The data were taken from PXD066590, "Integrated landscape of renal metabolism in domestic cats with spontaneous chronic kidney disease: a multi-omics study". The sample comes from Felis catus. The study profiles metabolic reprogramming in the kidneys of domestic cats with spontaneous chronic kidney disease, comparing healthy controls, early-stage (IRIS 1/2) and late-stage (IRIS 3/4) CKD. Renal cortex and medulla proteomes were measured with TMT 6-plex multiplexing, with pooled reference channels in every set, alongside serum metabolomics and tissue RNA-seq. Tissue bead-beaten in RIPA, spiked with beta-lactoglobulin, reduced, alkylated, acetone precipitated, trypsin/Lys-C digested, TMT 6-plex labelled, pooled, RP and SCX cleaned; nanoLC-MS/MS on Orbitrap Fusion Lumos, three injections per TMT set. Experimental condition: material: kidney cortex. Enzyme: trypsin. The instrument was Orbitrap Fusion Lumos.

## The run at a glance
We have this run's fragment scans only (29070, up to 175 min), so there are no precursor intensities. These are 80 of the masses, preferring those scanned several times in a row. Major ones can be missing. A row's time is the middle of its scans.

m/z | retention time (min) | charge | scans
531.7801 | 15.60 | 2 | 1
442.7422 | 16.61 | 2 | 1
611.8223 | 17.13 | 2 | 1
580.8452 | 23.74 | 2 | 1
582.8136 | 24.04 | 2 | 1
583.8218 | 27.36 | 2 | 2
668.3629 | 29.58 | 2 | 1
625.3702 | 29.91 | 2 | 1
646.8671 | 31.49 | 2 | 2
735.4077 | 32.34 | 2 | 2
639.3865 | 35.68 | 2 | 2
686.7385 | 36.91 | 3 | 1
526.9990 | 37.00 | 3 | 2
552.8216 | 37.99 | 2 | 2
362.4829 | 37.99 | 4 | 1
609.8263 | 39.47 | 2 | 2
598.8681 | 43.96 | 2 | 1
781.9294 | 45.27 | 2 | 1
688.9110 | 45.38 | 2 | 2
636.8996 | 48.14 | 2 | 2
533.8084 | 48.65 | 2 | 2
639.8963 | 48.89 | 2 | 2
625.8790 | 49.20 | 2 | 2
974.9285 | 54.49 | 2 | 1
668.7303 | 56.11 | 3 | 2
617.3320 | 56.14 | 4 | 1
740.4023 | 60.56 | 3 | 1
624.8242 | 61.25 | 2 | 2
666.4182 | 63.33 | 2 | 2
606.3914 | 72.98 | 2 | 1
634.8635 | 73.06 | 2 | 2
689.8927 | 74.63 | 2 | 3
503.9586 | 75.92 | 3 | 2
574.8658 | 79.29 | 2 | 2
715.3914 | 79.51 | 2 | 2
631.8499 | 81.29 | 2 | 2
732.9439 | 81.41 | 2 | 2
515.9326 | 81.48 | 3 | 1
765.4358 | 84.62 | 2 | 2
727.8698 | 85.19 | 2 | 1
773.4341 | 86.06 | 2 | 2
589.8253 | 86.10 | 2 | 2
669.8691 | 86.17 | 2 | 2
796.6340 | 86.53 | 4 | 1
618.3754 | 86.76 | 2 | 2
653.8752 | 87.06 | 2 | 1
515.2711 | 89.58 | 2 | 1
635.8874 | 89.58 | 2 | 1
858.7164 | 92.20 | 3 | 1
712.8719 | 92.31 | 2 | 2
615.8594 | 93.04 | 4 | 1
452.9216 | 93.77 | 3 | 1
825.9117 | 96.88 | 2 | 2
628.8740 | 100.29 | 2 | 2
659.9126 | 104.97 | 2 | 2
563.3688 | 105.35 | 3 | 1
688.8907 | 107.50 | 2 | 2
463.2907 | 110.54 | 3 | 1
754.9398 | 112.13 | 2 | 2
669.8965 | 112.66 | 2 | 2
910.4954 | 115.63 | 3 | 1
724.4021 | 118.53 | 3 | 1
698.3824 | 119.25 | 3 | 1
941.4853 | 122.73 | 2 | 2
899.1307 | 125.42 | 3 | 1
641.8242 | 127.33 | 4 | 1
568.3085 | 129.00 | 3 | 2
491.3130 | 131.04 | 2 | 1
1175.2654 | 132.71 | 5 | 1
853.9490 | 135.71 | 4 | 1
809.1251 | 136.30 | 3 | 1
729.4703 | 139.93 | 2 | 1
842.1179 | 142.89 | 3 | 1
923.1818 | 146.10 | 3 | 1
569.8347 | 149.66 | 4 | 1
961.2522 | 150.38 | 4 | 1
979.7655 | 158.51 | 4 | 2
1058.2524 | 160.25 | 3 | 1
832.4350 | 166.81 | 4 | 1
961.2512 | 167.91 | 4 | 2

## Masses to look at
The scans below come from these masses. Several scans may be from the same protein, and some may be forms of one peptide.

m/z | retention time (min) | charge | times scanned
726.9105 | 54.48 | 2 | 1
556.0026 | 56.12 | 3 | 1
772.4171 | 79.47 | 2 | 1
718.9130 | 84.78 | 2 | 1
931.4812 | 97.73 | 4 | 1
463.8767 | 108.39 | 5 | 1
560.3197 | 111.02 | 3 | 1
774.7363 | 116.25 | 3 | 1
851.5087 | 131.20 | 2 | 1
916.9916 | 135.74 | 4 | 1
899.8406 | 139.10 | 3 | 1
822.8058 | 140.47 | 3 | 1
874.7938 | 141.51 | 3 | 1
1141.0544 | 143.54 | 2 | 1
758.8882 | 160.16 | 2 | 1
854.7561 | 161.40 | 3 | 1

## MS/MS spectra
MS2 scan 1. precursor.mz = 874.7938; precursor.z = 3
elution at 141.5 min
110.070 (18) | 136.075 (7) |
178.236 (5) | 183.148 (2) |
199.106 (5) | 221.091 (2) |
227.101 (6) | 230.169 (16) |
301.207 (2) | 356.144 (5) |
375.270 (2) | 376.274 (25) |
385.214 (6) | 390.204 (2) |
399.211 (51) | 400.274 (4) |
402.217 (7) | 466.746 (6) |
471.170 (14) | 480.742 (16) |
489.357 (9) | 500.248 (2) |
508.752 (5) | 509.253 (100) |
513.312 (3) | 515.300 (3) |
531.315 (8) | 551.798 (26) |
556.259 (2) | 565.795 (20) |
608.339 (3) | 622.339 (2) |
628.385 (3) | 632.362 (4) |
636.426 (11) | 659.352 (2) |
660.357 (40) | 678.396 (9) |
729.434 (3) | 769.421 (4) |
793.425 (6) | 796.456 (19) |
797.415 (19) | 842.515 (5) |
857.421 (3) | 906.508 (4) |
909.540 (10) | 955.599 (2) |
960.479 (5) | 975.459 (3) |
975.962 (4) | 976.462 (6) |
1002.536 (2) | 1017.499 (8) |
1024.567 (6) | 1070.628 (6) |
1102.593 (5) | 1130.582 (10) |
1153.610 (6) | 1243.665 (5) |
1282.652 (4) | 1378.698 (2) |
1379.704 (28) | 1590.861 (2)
Proposed peptide: (+229.16)-AVMEHYGLIPEEDIC(+57.02)FIK(+229.16)
Confidence: 99%
Other contenders: none close
Protein: Deoxynucleoside triphosphate triphosphohydrolase SAMHD1 (SAMHD1, M3WHZ0)
Annotated peaks: 110.070 = imm(H), 136.075 = imm(Y), 199.106 = PE-CO internal, 221.091 = YG internal, 227.101 = PE internal, 230.169 = tag ion, 301.207 = b1, 356.144 = PEE internal, 376.274 = y1, 390.204 = b5-H2O++, 399.211 = b5++, 400.274 = b2, 471.170 = PEED internal, 480.742 = b6++, 489.357 = y2, 500.248 = b7-H2O++, 509.253 = b7++, 531.315 = b3, 565.795 = b8++, 622.339 = b9++, 632.362 = a4, 636.426 = y3, 660.357 = b4, 769.421 = a5, 796.456 = y4, 797.415 = b5, 857.421 = b13++, 909.540 = y5, 960.479 = b6, 1017.499 = b7, 1024.567 = y6, 1102.593 = a8, 1130.582 = b8, 1153.610 = y7, 1243.665 = b9, 1282.652 = y8, 1379.704 = y9

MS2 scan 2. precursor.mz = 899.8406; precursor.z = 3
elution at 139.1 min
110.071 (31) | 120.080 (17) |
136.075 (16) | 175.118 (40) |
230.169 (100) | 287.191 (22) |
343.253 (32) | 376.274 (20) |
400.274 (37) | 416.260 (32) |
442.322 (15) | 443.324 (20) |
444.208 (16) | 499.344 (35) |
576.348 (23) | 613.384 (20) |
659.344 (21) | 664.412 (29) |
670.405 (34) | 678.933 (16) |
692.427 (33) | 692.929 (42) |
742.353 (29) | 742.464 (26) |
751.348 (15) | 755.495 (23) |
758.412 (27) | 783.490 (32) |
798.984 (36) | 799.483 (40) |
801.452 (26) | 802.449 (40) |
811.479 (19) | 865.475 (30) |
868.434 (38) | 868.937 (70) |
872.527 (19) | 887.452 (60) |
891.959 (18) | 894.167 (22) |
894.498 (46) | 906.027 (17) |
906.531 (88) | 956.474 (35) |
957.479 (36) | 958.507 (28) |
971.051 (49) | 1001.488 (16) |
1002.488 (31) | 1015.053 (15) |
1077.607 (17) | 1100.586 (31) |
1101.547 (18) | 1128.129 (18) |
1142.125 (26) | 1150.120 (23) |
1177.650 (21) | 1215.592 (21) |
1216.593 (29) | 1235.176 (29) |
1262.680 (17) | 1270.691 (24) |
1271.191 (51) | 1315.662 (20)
Proposed peptide: (+229.16)-GLVNGLWGK(+229.16)VNVDEVGGEALGR
Confidence: 99%
Other contenders: none close
Protein: Hemoglobin subunit beta-A/B (HBB, P07412) (or a close relative)
Annotated peaks: 175.118 = y1, 230.169 = tag ion, 287.191 = b1, 400.274 = b2, 416.260 = y4, 499.344 = b3, 613.384 = b4, 659.344 = y7, 670.405 = b5, 692.427 = b9++, 692.929 = b9++ isotope, 755.495 = a6, 758.412 = y8, 783.490 = b6, 798.984 = b11++, 799.483 = b11++ isotope, 887.452 = y9, 894.167 = parent-NH3+++, 894.498 = parent-NH3+++ isotope, 906.027 = b13++, 1002.488 = y10, 1101.547 = y11, 1215.592 = y12, 1216.593 = y12 isotope

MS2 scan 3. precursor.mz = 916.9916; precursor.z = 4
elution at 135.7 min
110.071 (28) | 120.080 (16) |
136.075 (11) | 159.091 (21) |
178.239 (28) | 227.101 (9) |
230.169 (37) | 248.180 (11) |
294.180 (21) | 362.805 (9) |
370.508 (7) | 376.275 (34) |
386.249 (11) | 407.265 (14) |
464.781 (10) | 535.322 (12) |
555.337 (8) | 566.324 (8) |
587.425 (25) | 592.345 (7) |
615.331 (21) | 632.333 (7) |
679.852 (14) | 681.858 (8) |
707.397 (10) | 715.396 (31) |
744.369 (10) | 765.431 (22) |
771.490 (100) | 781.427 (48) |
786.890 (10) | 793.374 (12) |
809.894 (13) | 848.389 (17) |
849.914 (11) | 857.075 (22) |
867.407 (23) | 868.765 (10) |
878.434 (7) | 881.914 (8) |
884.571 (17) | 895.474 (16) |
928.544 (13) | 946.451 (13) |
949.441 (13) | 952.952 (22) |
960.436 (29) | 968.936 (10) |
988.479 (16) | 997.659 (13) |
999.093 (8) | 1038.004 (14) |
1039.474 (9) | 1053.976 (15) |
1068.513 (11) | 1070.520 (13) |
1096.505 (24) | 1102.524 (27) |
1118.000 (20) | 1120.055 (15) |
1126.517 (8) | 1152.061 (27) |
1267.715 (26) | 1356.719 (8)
Proposed peptide: (+229.16)-SQSSNDTFPTAM(+15.99)HIAAAVEVHEVLLPGLQK(+229.16)
Confidence: 90%
Other contenders: none close
Protein: Fumarate hydratase, mitochondrial (FH, A0ABI7WHS5)
Annotated peaks: 110.071 = imm(H), 120.080 = imm(F), 230.169 = tag ion, 376.275 = y1, 386.249 = y5++, 771.490 = y5, 848.389 = b6, 857.075 = b22+++, 881.914 = b14++, 884.571 = y6, 949.441 = b7, 952.952 = b16++, 988.479 = b17++, 997.659 = y7, 1038.004 = b18++, 1068.513 = a8, 1096.505 = b8, 1102.524 = b19++, 1152.061 = b20++

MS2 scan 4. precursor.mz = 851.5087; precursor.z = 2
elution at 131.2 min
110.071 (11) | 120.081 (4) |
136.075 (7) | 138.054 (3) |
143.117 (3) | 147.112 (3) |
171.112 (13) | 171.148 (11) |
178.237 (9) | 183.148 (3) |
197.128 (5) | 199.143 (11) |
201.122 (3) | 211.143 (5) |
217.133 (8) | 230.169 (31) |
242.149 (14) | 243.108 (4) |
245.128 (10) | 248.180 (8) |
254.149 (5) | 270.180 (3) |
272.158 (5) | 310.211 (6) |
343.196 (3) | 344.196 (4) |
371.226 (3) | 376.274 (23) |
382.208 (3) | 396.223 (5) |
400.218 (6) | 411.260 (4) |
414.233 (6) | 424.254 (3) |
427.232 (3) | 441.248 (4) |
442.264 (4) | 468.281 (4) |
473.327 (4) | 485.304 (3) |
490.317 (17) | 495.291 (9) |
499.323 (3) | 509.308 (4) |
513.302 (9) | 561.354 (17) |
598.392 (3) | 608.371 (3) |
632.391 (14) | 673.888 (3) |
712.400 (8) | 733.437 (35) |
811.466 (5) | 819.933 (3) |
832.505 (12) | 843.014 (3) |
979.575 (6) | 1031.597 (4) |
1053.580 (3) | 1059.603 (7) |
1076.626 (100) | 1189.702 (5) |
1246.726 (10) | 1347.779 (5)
Proposed peptide: VAALTGLPFVTAANK(+229.16)
Confidence: 99%
Other contenders: none close
Protein: Fumarate hydratase, mitochondrial (FH, A0ABI7WHS5)
Annotated peaks: 120.081 = imm(F), 143.117 = a2, 171.112 = b2, 183.148 = LP-CO internal, 201.122 = VT internal, 211.143 = LP internal, 217.133 = PF-CO internal, 230.169 = tag ion, 242.149 = b3, 245.128 = PF internal, 254.149 = LTG-H2O internal, 272.158 = LTG internal, 343.196 = ALTG internal, 344.196 = PFV internal, 376.274 = y1, 485.304 = a6, 490.317 = y2, 495.291 = b6-H2O, 513.302 = b6, 561.354 = y3, 608.371 = b7-H2O, 632.391 = y4, 733.437 = y5, 832.505 = y6, 979.575 = y7, 1059.603 = y8-NH3, 1076.626 = y8, 1189.702 = y9, 1246.726 = y10, 1347.779 = y11

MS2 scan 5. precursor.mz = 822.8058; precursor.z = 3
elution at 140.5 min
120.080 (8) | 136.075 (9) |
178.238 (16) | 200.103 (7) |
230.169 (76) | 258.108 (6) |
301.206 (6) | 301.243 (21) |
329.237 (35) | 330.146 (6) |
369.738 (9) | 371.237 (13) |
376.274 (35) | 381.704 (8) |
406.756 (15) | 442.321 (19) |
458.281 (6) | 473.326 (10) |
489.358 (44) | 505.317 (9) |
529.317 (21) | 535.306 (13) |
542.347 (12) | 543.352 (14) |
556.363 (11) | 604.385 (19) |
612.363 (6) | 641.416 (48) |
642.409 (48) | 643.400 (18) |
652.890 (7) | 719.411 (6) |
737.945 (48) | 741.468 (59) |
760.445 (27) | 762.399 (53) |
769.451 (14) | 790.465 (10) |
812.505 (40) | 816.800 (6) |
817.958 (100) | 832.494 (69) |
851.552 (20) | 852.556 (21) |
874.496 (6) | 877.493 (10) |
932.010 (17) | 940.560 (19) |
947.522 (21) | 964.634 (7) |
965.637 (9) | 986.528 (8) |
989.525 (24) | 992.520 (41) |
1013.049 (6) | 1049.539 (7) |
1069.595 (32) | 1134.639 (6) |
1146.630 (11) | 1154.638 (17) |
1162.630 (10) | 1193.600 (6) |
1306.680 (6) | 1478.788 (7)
Proposed peptide: (+229.16)-VLNSFSDGLK(+229.16)N(+0.98)IDDLK(+229.16)
Confidence: 99%
Other contenders: none close
Protein: Hemoglobin subunit beta-A/B (HBB, P07412) (or a close relative)
Annotated peaks: 120.080 = imm(F), 230.169 = tag ion, 301.243 = a1, 329.237 = b1, 376.274 = y1, 442.321 = b2, 489.358 = y2, 556.363 = b3, 604.385 = y3, 643.400 = b4, 652.890 = y7++, 719.411 = y4, 737.945 = y9++, 760.445 = b10++, 790.465 = b5, 816.800 = parent-H2O+++, 817.958 = b11++, 832.494 = y5, 874.496 = b12++, 877.493 = b6, 932.010 = b13++, 947.522 = y6, 989.525 = b14++, 992.520 = b7, 1013.049 = y14++, 1049.539 = b8, 1069.595 = y15++, 1134.639 = a9, 1162.630 = b9

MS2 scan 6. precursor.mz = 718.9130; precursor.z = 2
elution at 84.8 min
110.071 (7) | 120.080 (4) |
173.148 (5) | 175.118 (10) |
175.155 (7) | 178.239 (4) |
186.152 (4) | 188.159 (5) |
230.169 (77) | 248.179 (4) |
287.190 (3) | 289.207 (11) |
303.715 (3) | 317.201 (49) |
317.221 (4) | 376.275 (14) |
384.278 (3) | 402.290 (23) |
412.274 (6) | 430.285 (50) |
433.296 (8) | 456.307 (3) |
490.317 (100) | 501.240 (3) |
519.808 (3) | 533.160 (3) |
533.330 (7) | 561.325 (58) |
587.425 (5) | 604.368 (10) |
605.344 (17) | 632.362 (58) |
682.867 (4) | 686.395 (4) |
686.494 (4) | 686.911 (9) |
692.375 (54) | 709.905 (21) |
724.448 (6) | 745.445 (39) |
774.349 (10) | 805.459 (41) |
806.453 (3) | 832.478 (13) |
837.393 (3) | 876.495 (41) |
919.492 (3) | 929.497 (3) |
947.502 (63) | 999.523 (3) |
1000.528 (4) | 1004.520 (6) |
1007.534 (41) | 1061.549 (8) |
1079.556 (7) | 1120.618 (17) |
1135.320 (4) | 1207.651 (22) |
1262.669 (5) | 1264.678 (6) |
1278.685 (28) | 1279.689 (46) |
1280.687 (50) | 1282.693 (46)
Proposed peptide: (+229.16)-SIMALSDGGK(+229.16)
Confidence: 99%
Other contenders: none close
Protein: Calbindin (CALB1, A0ABI7YN78)
Annotated peaks: 230.169 = tag ion, 289.207 = a1, 317.201 = b1, 376.275 = y1, 402.290 = a2, 412.274 = b2-H2O, 430.285 = b2, 433.296 = y2, 490.317 = y3, 533.330 = a3, 561.325 = b3, 604.368 = a4, 605.344 = y4, 632.362 = b4, 692.375 = y5, 709.905 = parent-H2O++, 745.445 = b5, 805.459 = y6, 832.478 = b6, 876.495 = y7, 929.497 = b7-H2O, 947.502 = b7, 1004.520 = b8, 1007.534 = y8, 1061.549 = b9, 1120.618 = y9

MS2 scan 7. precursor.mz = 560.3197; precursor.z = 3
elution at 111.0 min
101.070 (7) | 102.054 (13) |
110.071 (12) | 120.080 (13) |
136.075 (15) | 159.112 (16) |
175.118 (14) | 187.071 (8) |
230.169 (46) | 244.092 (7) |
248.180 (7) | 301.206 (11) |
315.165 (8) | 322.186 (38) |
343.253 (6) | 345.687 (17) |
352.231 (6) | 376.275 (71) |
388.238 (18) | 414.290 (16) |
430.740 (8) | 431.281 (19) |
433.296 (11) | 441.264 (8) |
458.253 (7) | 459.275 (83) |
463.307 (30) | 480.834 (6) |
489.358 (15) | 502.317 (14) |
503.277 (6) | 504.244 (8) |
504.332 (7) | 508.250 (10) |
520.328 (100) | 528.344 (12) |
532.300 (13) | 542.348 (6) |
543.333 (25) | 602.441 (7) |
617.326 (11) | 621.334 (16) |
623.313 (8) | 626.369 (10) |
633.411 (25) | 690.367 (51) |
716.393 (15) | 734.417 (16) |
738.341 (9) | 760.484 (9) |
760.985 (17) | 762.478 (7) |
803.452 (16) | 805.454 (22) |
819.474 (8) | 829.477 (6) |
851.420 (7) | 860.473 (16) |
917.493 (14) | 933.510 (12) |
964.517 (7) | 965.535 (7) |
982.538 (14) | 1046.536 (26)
Proposed peptide: (+229.16)-AIEM(+15.99)LGGELGSK(+229.16)
Confidence: 99%
Other contenders: none close
Protein: Fumarate hydratase, mitochondrial (FH, A0ABI7WHS5)
Annotated peaks: 102.054 = imm(E), 230.169 = tag ion, 244.092 = GGE internal, 301.206 = b1, 376.275 = y1, 414.290 = b2, 463.307 = y2, 502.317 = y3-H2O, 520.328 = y3, 543.333 = b3, 626.369 = b4-CH4SO, 633.411 = y4, 690.367 = b4, 803.452 = b5, 819.474 = y6, 860.473 = b6, 917.493 = b7, 982.538 = b8-CH4SO, 1046.536 = b8

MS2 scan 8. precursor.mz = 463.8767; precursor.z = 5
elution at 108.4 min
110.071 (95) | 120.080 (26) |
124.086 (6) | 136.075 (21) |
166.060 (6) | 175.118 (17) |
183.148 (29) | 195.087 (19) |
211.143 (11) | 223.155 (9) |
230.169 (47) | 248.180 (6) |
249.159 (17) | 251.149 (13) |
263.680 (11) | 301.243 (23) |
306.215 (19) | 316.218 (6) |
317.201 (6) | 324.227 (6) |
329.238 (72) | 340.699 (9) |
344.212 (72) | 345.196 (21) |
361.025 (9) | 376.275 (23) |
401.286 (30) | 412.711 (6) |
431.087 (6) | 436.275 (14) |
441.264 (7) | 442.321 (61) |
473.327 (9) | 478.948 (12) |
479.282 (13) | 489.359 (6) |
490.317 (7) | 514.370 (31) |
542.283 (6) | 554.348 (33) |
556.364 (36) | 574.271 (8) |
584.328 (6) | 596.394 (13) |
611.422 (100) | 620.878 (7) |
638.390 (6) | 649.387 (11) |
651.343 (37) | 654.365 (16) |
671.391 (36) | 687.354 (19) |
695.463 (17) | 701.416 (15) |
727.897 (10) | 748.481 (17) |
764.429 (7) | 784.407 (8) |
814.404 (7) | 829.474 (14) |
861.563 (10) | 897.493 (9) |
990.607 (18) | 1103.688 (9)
Proposed peptide: (+229.16)-VINDPIHGHIELHPLLIR
Confidence: 99%
Other contenders: none close
Protein: Deoxynucleoside triphosphate triphosphohydrolase SAMHD1 (SAMHD1, M3WHZ0)
Annotated peaks: 110.071 = imm(H), 175.118 = y1, 183.148 = PI-CO internal, 195.087 = HG internal, 211.143 = PI internal, 223.155 = IH-CO internal, 230.169 = tag ion, 251.149 = IH internal, 301.243 = a1, 306.215 = y5++, 324.227 = PLL internal, 329.238 = b1, 401.286 = y3, 442.321 = b2, 478.948 = y12+++, 479.282 = y12+++ isotope, 514.370 = y4, 542.283 = PIHGH internal, 556.364 = b3, 611.422 = y5, 620.878 = y10++, 649.387 = y11++, 654.365 = b4-NH3, 671.391 = b4, 727.897 = b11++, 748.481 = y6, 861.563 = y7, 990.607 = y8, 1103.688 = y9

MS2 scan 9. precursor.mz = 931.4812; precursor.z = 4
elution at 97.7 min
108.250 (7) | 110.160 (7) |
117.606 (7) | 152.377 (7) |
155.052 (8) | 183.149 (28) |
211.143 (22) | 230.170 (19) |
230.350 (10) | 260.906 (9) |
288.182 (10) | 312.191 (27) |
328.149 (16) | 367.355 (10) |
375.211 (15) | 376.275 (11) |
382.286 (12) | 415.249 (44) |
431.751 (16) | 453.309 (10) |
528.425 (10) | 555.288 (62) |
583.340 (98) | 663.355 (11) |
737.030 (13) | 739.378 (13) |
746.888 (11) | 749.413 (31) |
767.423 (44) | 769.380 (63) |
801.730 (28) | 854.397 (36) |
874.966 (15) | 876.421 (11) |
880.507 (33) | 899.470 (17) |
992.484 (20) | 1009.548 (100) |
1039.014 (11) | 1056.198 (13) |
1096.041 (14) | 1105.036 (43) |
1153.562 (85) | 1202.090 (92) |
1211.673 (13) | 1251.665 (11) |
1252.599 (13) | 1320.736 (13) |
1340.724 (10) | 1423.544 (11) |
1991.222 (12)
Proposed peptide: (+229.16)-NAPAPSIEPLTPPPQYDEVHEK(+229.16)PSDARPPD
Confidence: 99%
Other contenders: none close
Protein: Transmembrane protein 51 (TMEM51, A0ABI8AN69)
Annotated peaks: 183.149 = PL-CO internal, 211.143 = PL internal, 230.170 = tag ion, 312.191 = PLT internal, 328.149 = y3, 415.249 = b2, 555.288 = y5, 583.340 = b4, 737.030 = y17+++, 739.378 = y11++, 749.413 = b6-H2O, 767.423 = b6, 769.380 = y18+++, 801.730 = y19+++, 854.397 = y8, 880.507 = b7, 992.484 = y15++, 1009.548 = b8, 1096.041 = y17-H2O++, 1105.036 = y17++, 1153.562 = y18++, 1202.090 = y19++, 1320.736 = b11

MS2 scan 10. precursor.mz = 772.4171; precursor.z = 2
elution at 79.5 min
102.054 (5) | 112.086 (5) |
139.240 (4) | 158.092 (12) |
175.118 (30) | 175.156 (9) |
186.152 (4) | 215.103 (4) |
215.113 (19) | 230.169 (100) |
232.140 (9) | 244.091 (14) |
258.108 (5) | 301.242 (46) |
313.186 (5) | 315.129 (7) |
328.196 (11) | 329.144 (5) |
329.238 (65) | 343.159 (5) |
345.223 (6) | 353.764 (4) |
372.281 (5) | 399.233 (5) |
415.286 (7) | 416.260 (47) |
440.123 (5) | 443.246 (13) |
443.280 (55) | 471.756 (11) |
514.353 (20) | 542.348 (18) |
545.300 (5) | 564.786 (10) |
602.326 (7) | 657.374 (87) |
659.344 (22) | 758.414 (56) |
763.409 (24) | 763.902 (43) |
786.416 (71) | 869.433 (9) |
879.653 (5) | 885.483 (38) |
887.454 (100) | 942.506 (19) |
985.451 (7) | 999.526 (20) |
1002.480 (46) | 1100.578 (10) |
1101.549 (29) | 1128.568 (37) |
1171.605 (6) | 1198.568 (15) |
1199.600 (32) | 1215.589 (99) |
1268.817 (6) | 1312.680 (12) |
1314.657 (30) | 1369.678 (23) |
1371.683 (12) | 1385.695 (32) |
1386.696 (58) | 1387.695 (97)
Compared with scan 2, the neutral mass is about 1153.68 Da lighter. Recurring here: that scan's y1, y4, y7, y8, y9, y10, y11 and y12.
Proposed peptide: (+229.16)-VNVDEVGGEALGR
Confidence: 99%
Other contenders: none close
Protein: Hemoglobin subunit beta-A/B (HBB, P07412) (or a close relative)
Annotated peaks: 102.054 = imm(E), 112.086 = imm(R-NH3), 158.092 = y1-NH3, 175.118 = y1, 215.103 = VD internal, 215.113 = y2-NH3, 230.169 = tag ion, 232.140 = y2, 244.091 = GGE internal, 258.108 = GEA internal, 301.242 = a1, 315.129 = GGEA internal, 328.196 = y3-NH3, 329.144 = NVD internal, 329.238 = b1, 343.159 = EVGG internal, 345.223 = y3, 399.233 = y4-NH3, 415.286 = a2, 416.260 = y4, 443.280 = b2, 514.353 = a3, 542.348 = b3, 545.300 = y5, 602.326 = y6, 657.374 = b4, 659.344 = y7, 758.414 = y8, 763.409 = parent-H2O++, 763.902 = parent-NH3++, 786.416 = b5, 885.483 = b6, 887.454 = y9, 942.506 = b7, 985.451 = y10-NH3, 999.526 = b8, 1002.480 = y10, 1100.578 = a9, 1101.549 = y11, 1128.568 = b9, 1171.605 = a10, 1198.568 = y12-NH3, 1199.600 = b10, 1215.589 = y12, 1312.680 = b11

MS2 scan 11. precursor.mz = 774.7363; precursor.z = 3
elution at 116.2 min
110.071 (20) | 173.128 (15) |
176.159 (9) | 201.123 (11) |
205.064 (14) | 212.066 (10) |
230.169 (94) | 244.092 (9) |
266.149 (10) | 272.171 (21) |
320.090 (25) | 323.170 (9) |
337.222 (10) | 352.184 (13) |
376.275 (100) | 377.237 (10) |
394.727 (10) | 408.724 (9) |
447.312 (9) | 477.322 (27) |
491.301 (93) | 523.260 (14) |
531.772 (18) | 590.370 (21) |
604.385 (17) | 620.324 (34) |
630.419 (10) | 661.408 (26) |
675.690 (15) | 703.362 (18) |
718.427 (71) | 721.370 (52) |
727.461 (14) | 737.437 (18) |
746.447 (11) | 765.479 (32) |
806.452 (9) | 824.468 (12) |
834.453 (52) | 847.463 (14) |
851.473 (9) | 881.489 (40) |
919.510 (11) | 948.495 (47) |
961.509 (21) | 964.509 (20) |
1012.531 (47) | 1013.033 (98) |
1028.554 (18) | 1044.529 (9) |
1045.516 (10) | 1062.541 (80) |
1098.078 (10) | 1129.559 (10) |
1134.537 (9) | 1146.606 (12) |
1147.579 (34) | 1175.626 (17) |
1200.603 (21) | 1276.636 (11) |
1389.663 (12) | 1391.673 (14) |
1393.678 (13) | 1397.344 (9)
Proposed peptide: (+229.16)-FNETLNNIGENEGGIDK(+229.16)
Confidence: 99%
Other contenders: none close
Protein: 1,4-alpha-glucan-branching enzyme (GBE1, Q6T308)
Annotated peaks: 230.169 = tag ion, 244.092 = NE internal, 376.275 = y1, 377.237 = b1, 491.301 = y2, 604.385 = y3, 620.324 = b3, 661.408 = y4, 703.362 = b4-H2O, 718.427 = y5, 721.370 = b4, 834.453 = b5, 847.463 = y6, 948.495 = b6, 961.509 = y7, 1044.529 = b7-H2O, 1045.516 = b7-NH3, 1062.541 = b7, 1129.559 = y9-H2O, 1147.579 = y9, 1175.626 = b8

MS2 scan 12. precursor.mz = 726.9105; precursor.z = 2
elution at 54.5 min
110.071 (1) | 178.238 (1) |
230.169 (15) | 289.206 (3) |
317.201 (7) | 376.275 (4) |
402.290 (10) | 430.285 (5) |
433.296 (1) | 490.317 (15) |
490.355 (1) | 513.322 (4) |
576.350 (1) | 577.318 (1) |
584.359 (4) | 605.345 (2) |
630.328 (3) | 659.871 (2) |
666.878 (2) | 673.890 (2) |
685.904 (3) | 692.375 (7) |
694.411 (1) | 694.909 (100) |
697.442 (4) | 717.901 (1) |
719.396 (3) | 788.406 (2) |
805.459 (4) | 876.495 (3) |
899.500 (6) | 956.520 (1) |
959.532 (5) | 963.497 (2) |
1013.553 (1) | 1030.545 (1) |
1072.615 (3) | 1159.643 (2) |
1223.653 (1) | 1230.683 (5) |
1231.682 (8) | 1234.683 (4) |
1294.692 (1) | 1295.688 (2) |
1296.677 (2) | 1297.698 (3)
Against scan 6, the neutral mass is about 15.99 Da heavier. Shared peaks include that scan's b2, y1, y2, y3, y4, y5, y6 and y7. Shifted by that mass: scan 6's b3 to 577.318, b7 to 963.497.
Proposed peptide: (+229.16)-SIM(+15.99)ALSDGGK(+229.16)
Confidence: 99%
Other contenders: none close
Protein: Calbindin (CALB1, A0ABI7YN78)
Annotated peaks: 230.169 = tag ion, 289.206 = a1, 317.201 = b1, 376.275 = y1, 402.290 = a2, 430.285 = b2, 433.296 = y2, 490.317 = y3, 513.322 = b3-CH4SO, 577.318 = b3, 584.359 = b4-CH4SO, 605.345 = y4, 692.375 = y5, 694.909 = parent-CH4SO++, 697.442 = b5-CH4SO, 717.901 = parent-H2O++, 805.459 = y6, 876.495 = y7, 899.500 = b7-CH4SO, 956.520 = b8-CH4SO, 959.532 = y8-CH4SO, 963.497 = b7, 1072.615 = y9-CH4SO

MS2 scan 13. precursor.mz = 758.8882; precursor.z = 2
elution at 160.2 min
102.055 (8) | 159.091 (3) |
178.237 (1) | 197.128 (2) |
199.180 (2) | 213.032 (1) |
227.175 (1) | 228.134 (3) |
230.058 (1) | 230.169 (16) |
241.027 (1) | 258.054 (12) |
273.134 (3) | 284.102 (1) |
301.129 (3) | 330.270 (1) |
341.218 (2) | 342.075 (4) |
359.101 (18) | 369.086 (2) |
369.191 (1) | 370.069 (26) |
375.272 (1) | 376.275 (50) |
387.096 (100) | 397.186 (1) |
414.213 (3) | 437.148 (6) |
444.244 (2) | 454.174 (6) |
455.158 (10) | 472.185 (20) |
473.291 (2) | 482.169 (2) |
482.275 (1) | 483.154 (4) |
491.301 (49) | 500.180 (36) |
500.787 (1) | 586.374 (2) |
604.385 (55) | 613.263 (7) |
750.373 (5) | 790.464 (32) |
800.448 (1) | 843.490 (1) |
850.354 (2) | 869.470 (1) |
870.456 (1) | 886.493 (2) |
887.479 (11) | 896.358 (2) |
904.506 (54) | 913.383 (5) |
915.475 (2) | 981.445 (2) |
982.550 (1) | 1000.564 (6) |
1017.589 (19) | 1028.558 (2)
Proposed peptide: unknown

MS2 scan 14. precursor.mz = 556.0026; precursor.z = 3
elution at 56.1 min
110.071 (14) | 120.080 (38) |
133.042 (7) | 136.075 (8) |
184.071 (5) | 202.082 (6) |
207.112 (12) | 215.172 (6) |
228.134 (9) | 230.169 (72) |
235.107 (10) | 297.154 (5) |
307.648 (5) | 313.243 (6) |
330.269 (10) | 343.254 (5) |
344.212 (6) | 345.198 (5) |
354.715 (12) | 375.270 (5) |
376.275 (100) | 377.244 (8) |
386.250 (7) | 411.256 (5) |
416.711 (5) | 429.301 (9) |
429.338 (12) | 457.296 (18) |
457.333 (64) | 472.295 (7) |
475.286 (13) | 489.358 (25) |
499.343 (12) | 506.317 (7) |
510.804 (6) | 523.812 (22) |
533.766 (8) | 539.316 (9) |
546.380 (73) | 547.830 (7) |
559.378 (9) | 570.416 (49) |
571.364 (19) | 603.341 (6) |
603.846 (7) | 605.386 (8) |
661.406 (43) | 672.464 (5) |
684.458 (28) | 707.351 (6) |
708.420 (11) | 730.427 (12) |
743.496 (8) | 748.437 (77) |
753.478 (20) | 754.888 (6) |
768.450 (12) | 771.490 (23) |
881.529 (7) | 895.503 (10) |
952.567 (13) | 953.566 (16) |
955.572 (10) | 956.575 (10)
Proposed peptide: K(+229.16)VLNSFSDGLK(+229.16)
Confidence: 98%
Other contenders: none close
Protein: Hemoglobin subunit beta-A/B (HBB, P07412) (or a close relative)
Annotated peaks: 120.080 = imm(F), 184.071 = NS-H2O internal, 202.082 = NS internal, 207.112 = SF-CO internal, 228.134 = LN internal, 230.169 = tag ion, 235.107 = SF internal, 330.269 = a1, 376.275 = y1, 377.244 = b5-H2O++, 386.250 = b5++, 429.338 = a2, 457.333 = b2, 489.358 = y2, 546.380 = y3, 570.416 = b3, 661.406 = y4, 684.458 = b4, 730.427 = y5-H2O, 743.496 = a5, 748.437 = y5, 753.478 = b5-H2O, 771.490 = b5, 895.503 = y6

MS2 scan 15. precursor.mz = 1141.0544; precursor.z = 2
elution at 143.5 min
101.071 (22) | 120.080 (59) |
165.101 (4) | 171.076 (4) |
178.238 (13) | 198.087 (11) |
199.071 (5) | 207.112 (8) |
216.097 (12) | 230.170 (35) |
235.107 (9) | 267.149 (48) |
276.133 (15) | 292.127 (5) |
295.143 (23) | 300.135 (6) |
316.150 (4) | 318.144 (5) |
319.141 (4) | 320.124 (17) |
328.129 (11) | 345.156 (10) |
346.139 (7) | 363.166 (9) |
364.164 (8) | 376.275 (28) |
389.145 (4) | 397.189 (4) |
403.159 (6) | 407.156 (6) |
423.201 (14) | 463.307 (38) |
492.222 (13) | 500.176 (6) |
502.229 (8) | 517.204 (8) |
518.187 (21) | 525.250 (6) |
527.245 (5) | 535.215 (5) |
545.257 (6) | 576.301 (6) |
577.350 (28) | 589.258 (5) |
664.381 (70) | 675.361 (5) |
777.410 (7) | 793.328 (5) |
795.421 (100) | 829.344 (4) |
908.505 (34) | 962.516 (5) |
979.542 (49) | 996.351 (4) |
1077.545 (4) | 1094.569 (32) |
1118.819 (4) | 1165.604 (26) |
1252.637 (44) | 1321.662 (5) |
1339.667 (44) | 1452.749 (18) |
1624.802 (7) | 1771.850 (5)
Proposed peptide: FFQSFGDLSSADAIMSNSK(+229.16)
Confidence: 99%
Other contenders: none close
Protein: a variant or close relative of Hemoglobin subunit beta-A/B (HBB, P07412)
Annotated peaks: 101.071 = imm(Q), 120.080 = imm(F), 198.087 = QS-H2O internal, 207.112 = SF-CO internal, 216.097 = QS internal, 230.170 = tag ion, 235.107 = SF internal, 267.149 = a2, 276.133 = FQ internal, 292.127 = SFG internal, 295.143 = b2, 316.150 = DLS internal, 320.124 = FGD internal, 345.156 = FQS-H2O internal, 363.166 = FQS internal, 376.275 = y1, 407.156 = SFGD internal, 423.201 = b3, 463.307 = y2, 492.222 = b4-H2O, 577.350 = y3, 664.381 = y4, 777.410 = y5-H2O, 795.421 = y5, 829.344 = b7, 908.505 = y6, 962.516 = y7-NH3, 979.542 = y7, 1077.545 = y8-NH3, 1094.569 = y8, 1165.604 = y9, 1252.637 = y10, 1321.662 = y11-H2O, 1339.667 = y11, 1452.749 = y12, 1624.802 = y14

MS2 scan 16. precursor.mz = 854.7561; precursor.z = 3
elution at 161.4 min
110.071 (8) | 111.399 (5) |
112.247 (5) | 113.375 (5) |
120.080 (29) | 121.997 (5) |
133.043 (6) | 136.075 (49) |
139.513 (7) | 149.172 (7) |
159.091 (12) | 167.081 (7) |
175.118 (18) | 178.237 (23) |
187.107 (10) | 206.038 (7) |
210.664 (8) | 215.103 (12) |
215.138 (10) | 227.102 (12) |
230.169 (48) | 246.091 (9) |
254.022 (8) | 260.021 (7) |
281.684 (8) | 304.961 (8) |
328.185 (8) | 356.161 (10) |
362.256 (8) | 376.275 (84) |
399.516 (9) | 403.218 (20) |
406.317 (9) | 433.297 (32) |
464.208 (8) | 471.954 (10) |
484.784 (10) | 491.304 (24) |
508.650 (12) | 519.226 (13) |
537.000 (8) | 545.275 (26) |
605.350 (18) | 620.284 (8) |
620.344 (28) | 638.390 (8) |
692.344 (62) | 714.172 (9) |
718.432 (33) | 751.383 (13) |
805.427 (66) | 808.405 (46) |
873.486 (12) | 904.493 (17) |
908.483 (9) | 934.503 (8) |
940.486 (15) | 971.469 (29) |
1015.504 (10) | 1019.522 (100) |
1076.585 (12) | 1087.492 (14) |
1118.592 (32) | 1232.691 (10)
Proposed peptide: (+229.16)-AEDFIVDVINMDYGMEDK(+229.16)
Confidence: 99%
Other contenders: none close
Protein: Deoxynucleoside triphosphate triphosphohydrolase SAMHD1 (SAMHD1, M3WHZ0)
Annotated peaks: 120.080 = imm(F), 136.075 = imm(Y), 187.107 = VD-CO internal, 215.103 = VD internal, 230.169 = tag ion, 246.091 = NM internal, 328.185 = IVD internal, 376.275 = y1, 491.304 = y2, 545.275 = b3, 620.344 = y3, 692.344 = b4, 751.383 = y4, 805.427 = b5, 808.405 = y5, 904.493 = b6, 971.469 = y6, 1019.522 = b7, 1118.592 = b8

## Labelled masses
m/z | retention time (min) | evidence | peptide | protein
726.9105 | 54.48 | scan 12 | (+229.16)-SIM(+15.99)ALSDGGK(+229.16) | CALB1
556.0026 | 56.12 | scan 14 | K(+229.16)VLNSFSDGLK(+229.16) | HBB (or a close relative)
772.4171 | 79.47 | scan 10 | (+229.16)-VNVDEVGGEALGR | HBB (or a close relative)
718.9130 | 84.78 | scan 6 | (+229.16)-SIMALSDGGK(+229.16) | CALB1
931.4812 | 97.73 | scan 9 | (+229.16)-NAPAPSIEPLTPPPQYDEVHEK(+229.16)PSDARPPD | TMEM51
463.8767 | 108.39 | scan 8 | (+229.16)-VINDPIHGHIELHPLLIR | SAMHD1
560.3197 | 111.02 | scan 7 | (+229.16)-AIEM(+15.99)LGGELGSK(+229.16) | Fumarate hydratase, mitochondrial (A0ABI7WHS5)
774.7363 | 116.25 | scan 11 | (+229.16)-FNETLNNIGENEGGIDK(+229.16) | GBE1
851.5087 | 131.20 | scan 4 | VAALTGLPFVTAANK(+229.16) | Fumarate hydratase, mitochondrial (A0ABI7WHS5)
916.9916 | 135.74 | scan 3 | (+229.16)-SQSSNDTFPTAM(+15.99)HIAAAVEVHEVLLPGLQK(+229.16) | Fumarate hydratase, mitochondrial (A0ABI7WHS5)
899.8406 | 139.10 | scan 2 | (+229.16)-GLVNGLWGK(+229.16)VNVDEVGGEALGR | HBB (or a close relative)
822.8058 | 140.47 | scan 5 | (+229.16)-VLNSFSDGLK(+229.16)N(+0.98)IDDLK(+229.16) | HBB (or a close relative)
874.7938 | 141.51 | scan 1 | (+229.16)-AVMEHYGLIPEEDIC(+57.02)FIK(+229.16) | SAMHD1
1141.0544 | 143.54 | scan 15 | FFQSFGDLSSADAIMSNSK(+229.16) | a variant or close relative of HBB
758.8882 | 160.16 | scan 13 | unknown | -
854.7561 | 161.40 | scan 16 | (+229.16)-AEDFIVDVINMDYGMEDK(+229.16) | SAMHD1

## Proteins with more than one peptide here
- Scans 1, 8 and 16: 3 peptides of Deoxynucleoside triphosphate triphosphohydrolase SAMHD1 (SAMHD1, M3WHZ0). These scans cover residues 117-134, 252-269 and 496-513 of its 627 residues.
- Scans 2, 5, 10, 14 and 15: 5 peptides of Hemoglobin subunit beta-A/B (HBB, P07412) or of its close relatives.
- Scans 3, 4 and 7: 3 peptides of Fumarate hydratase, mitochondrial (FH, A0ABI7WHS5). These scans cover residues 183-194, 206-235 and 319-333 of its 532 residues.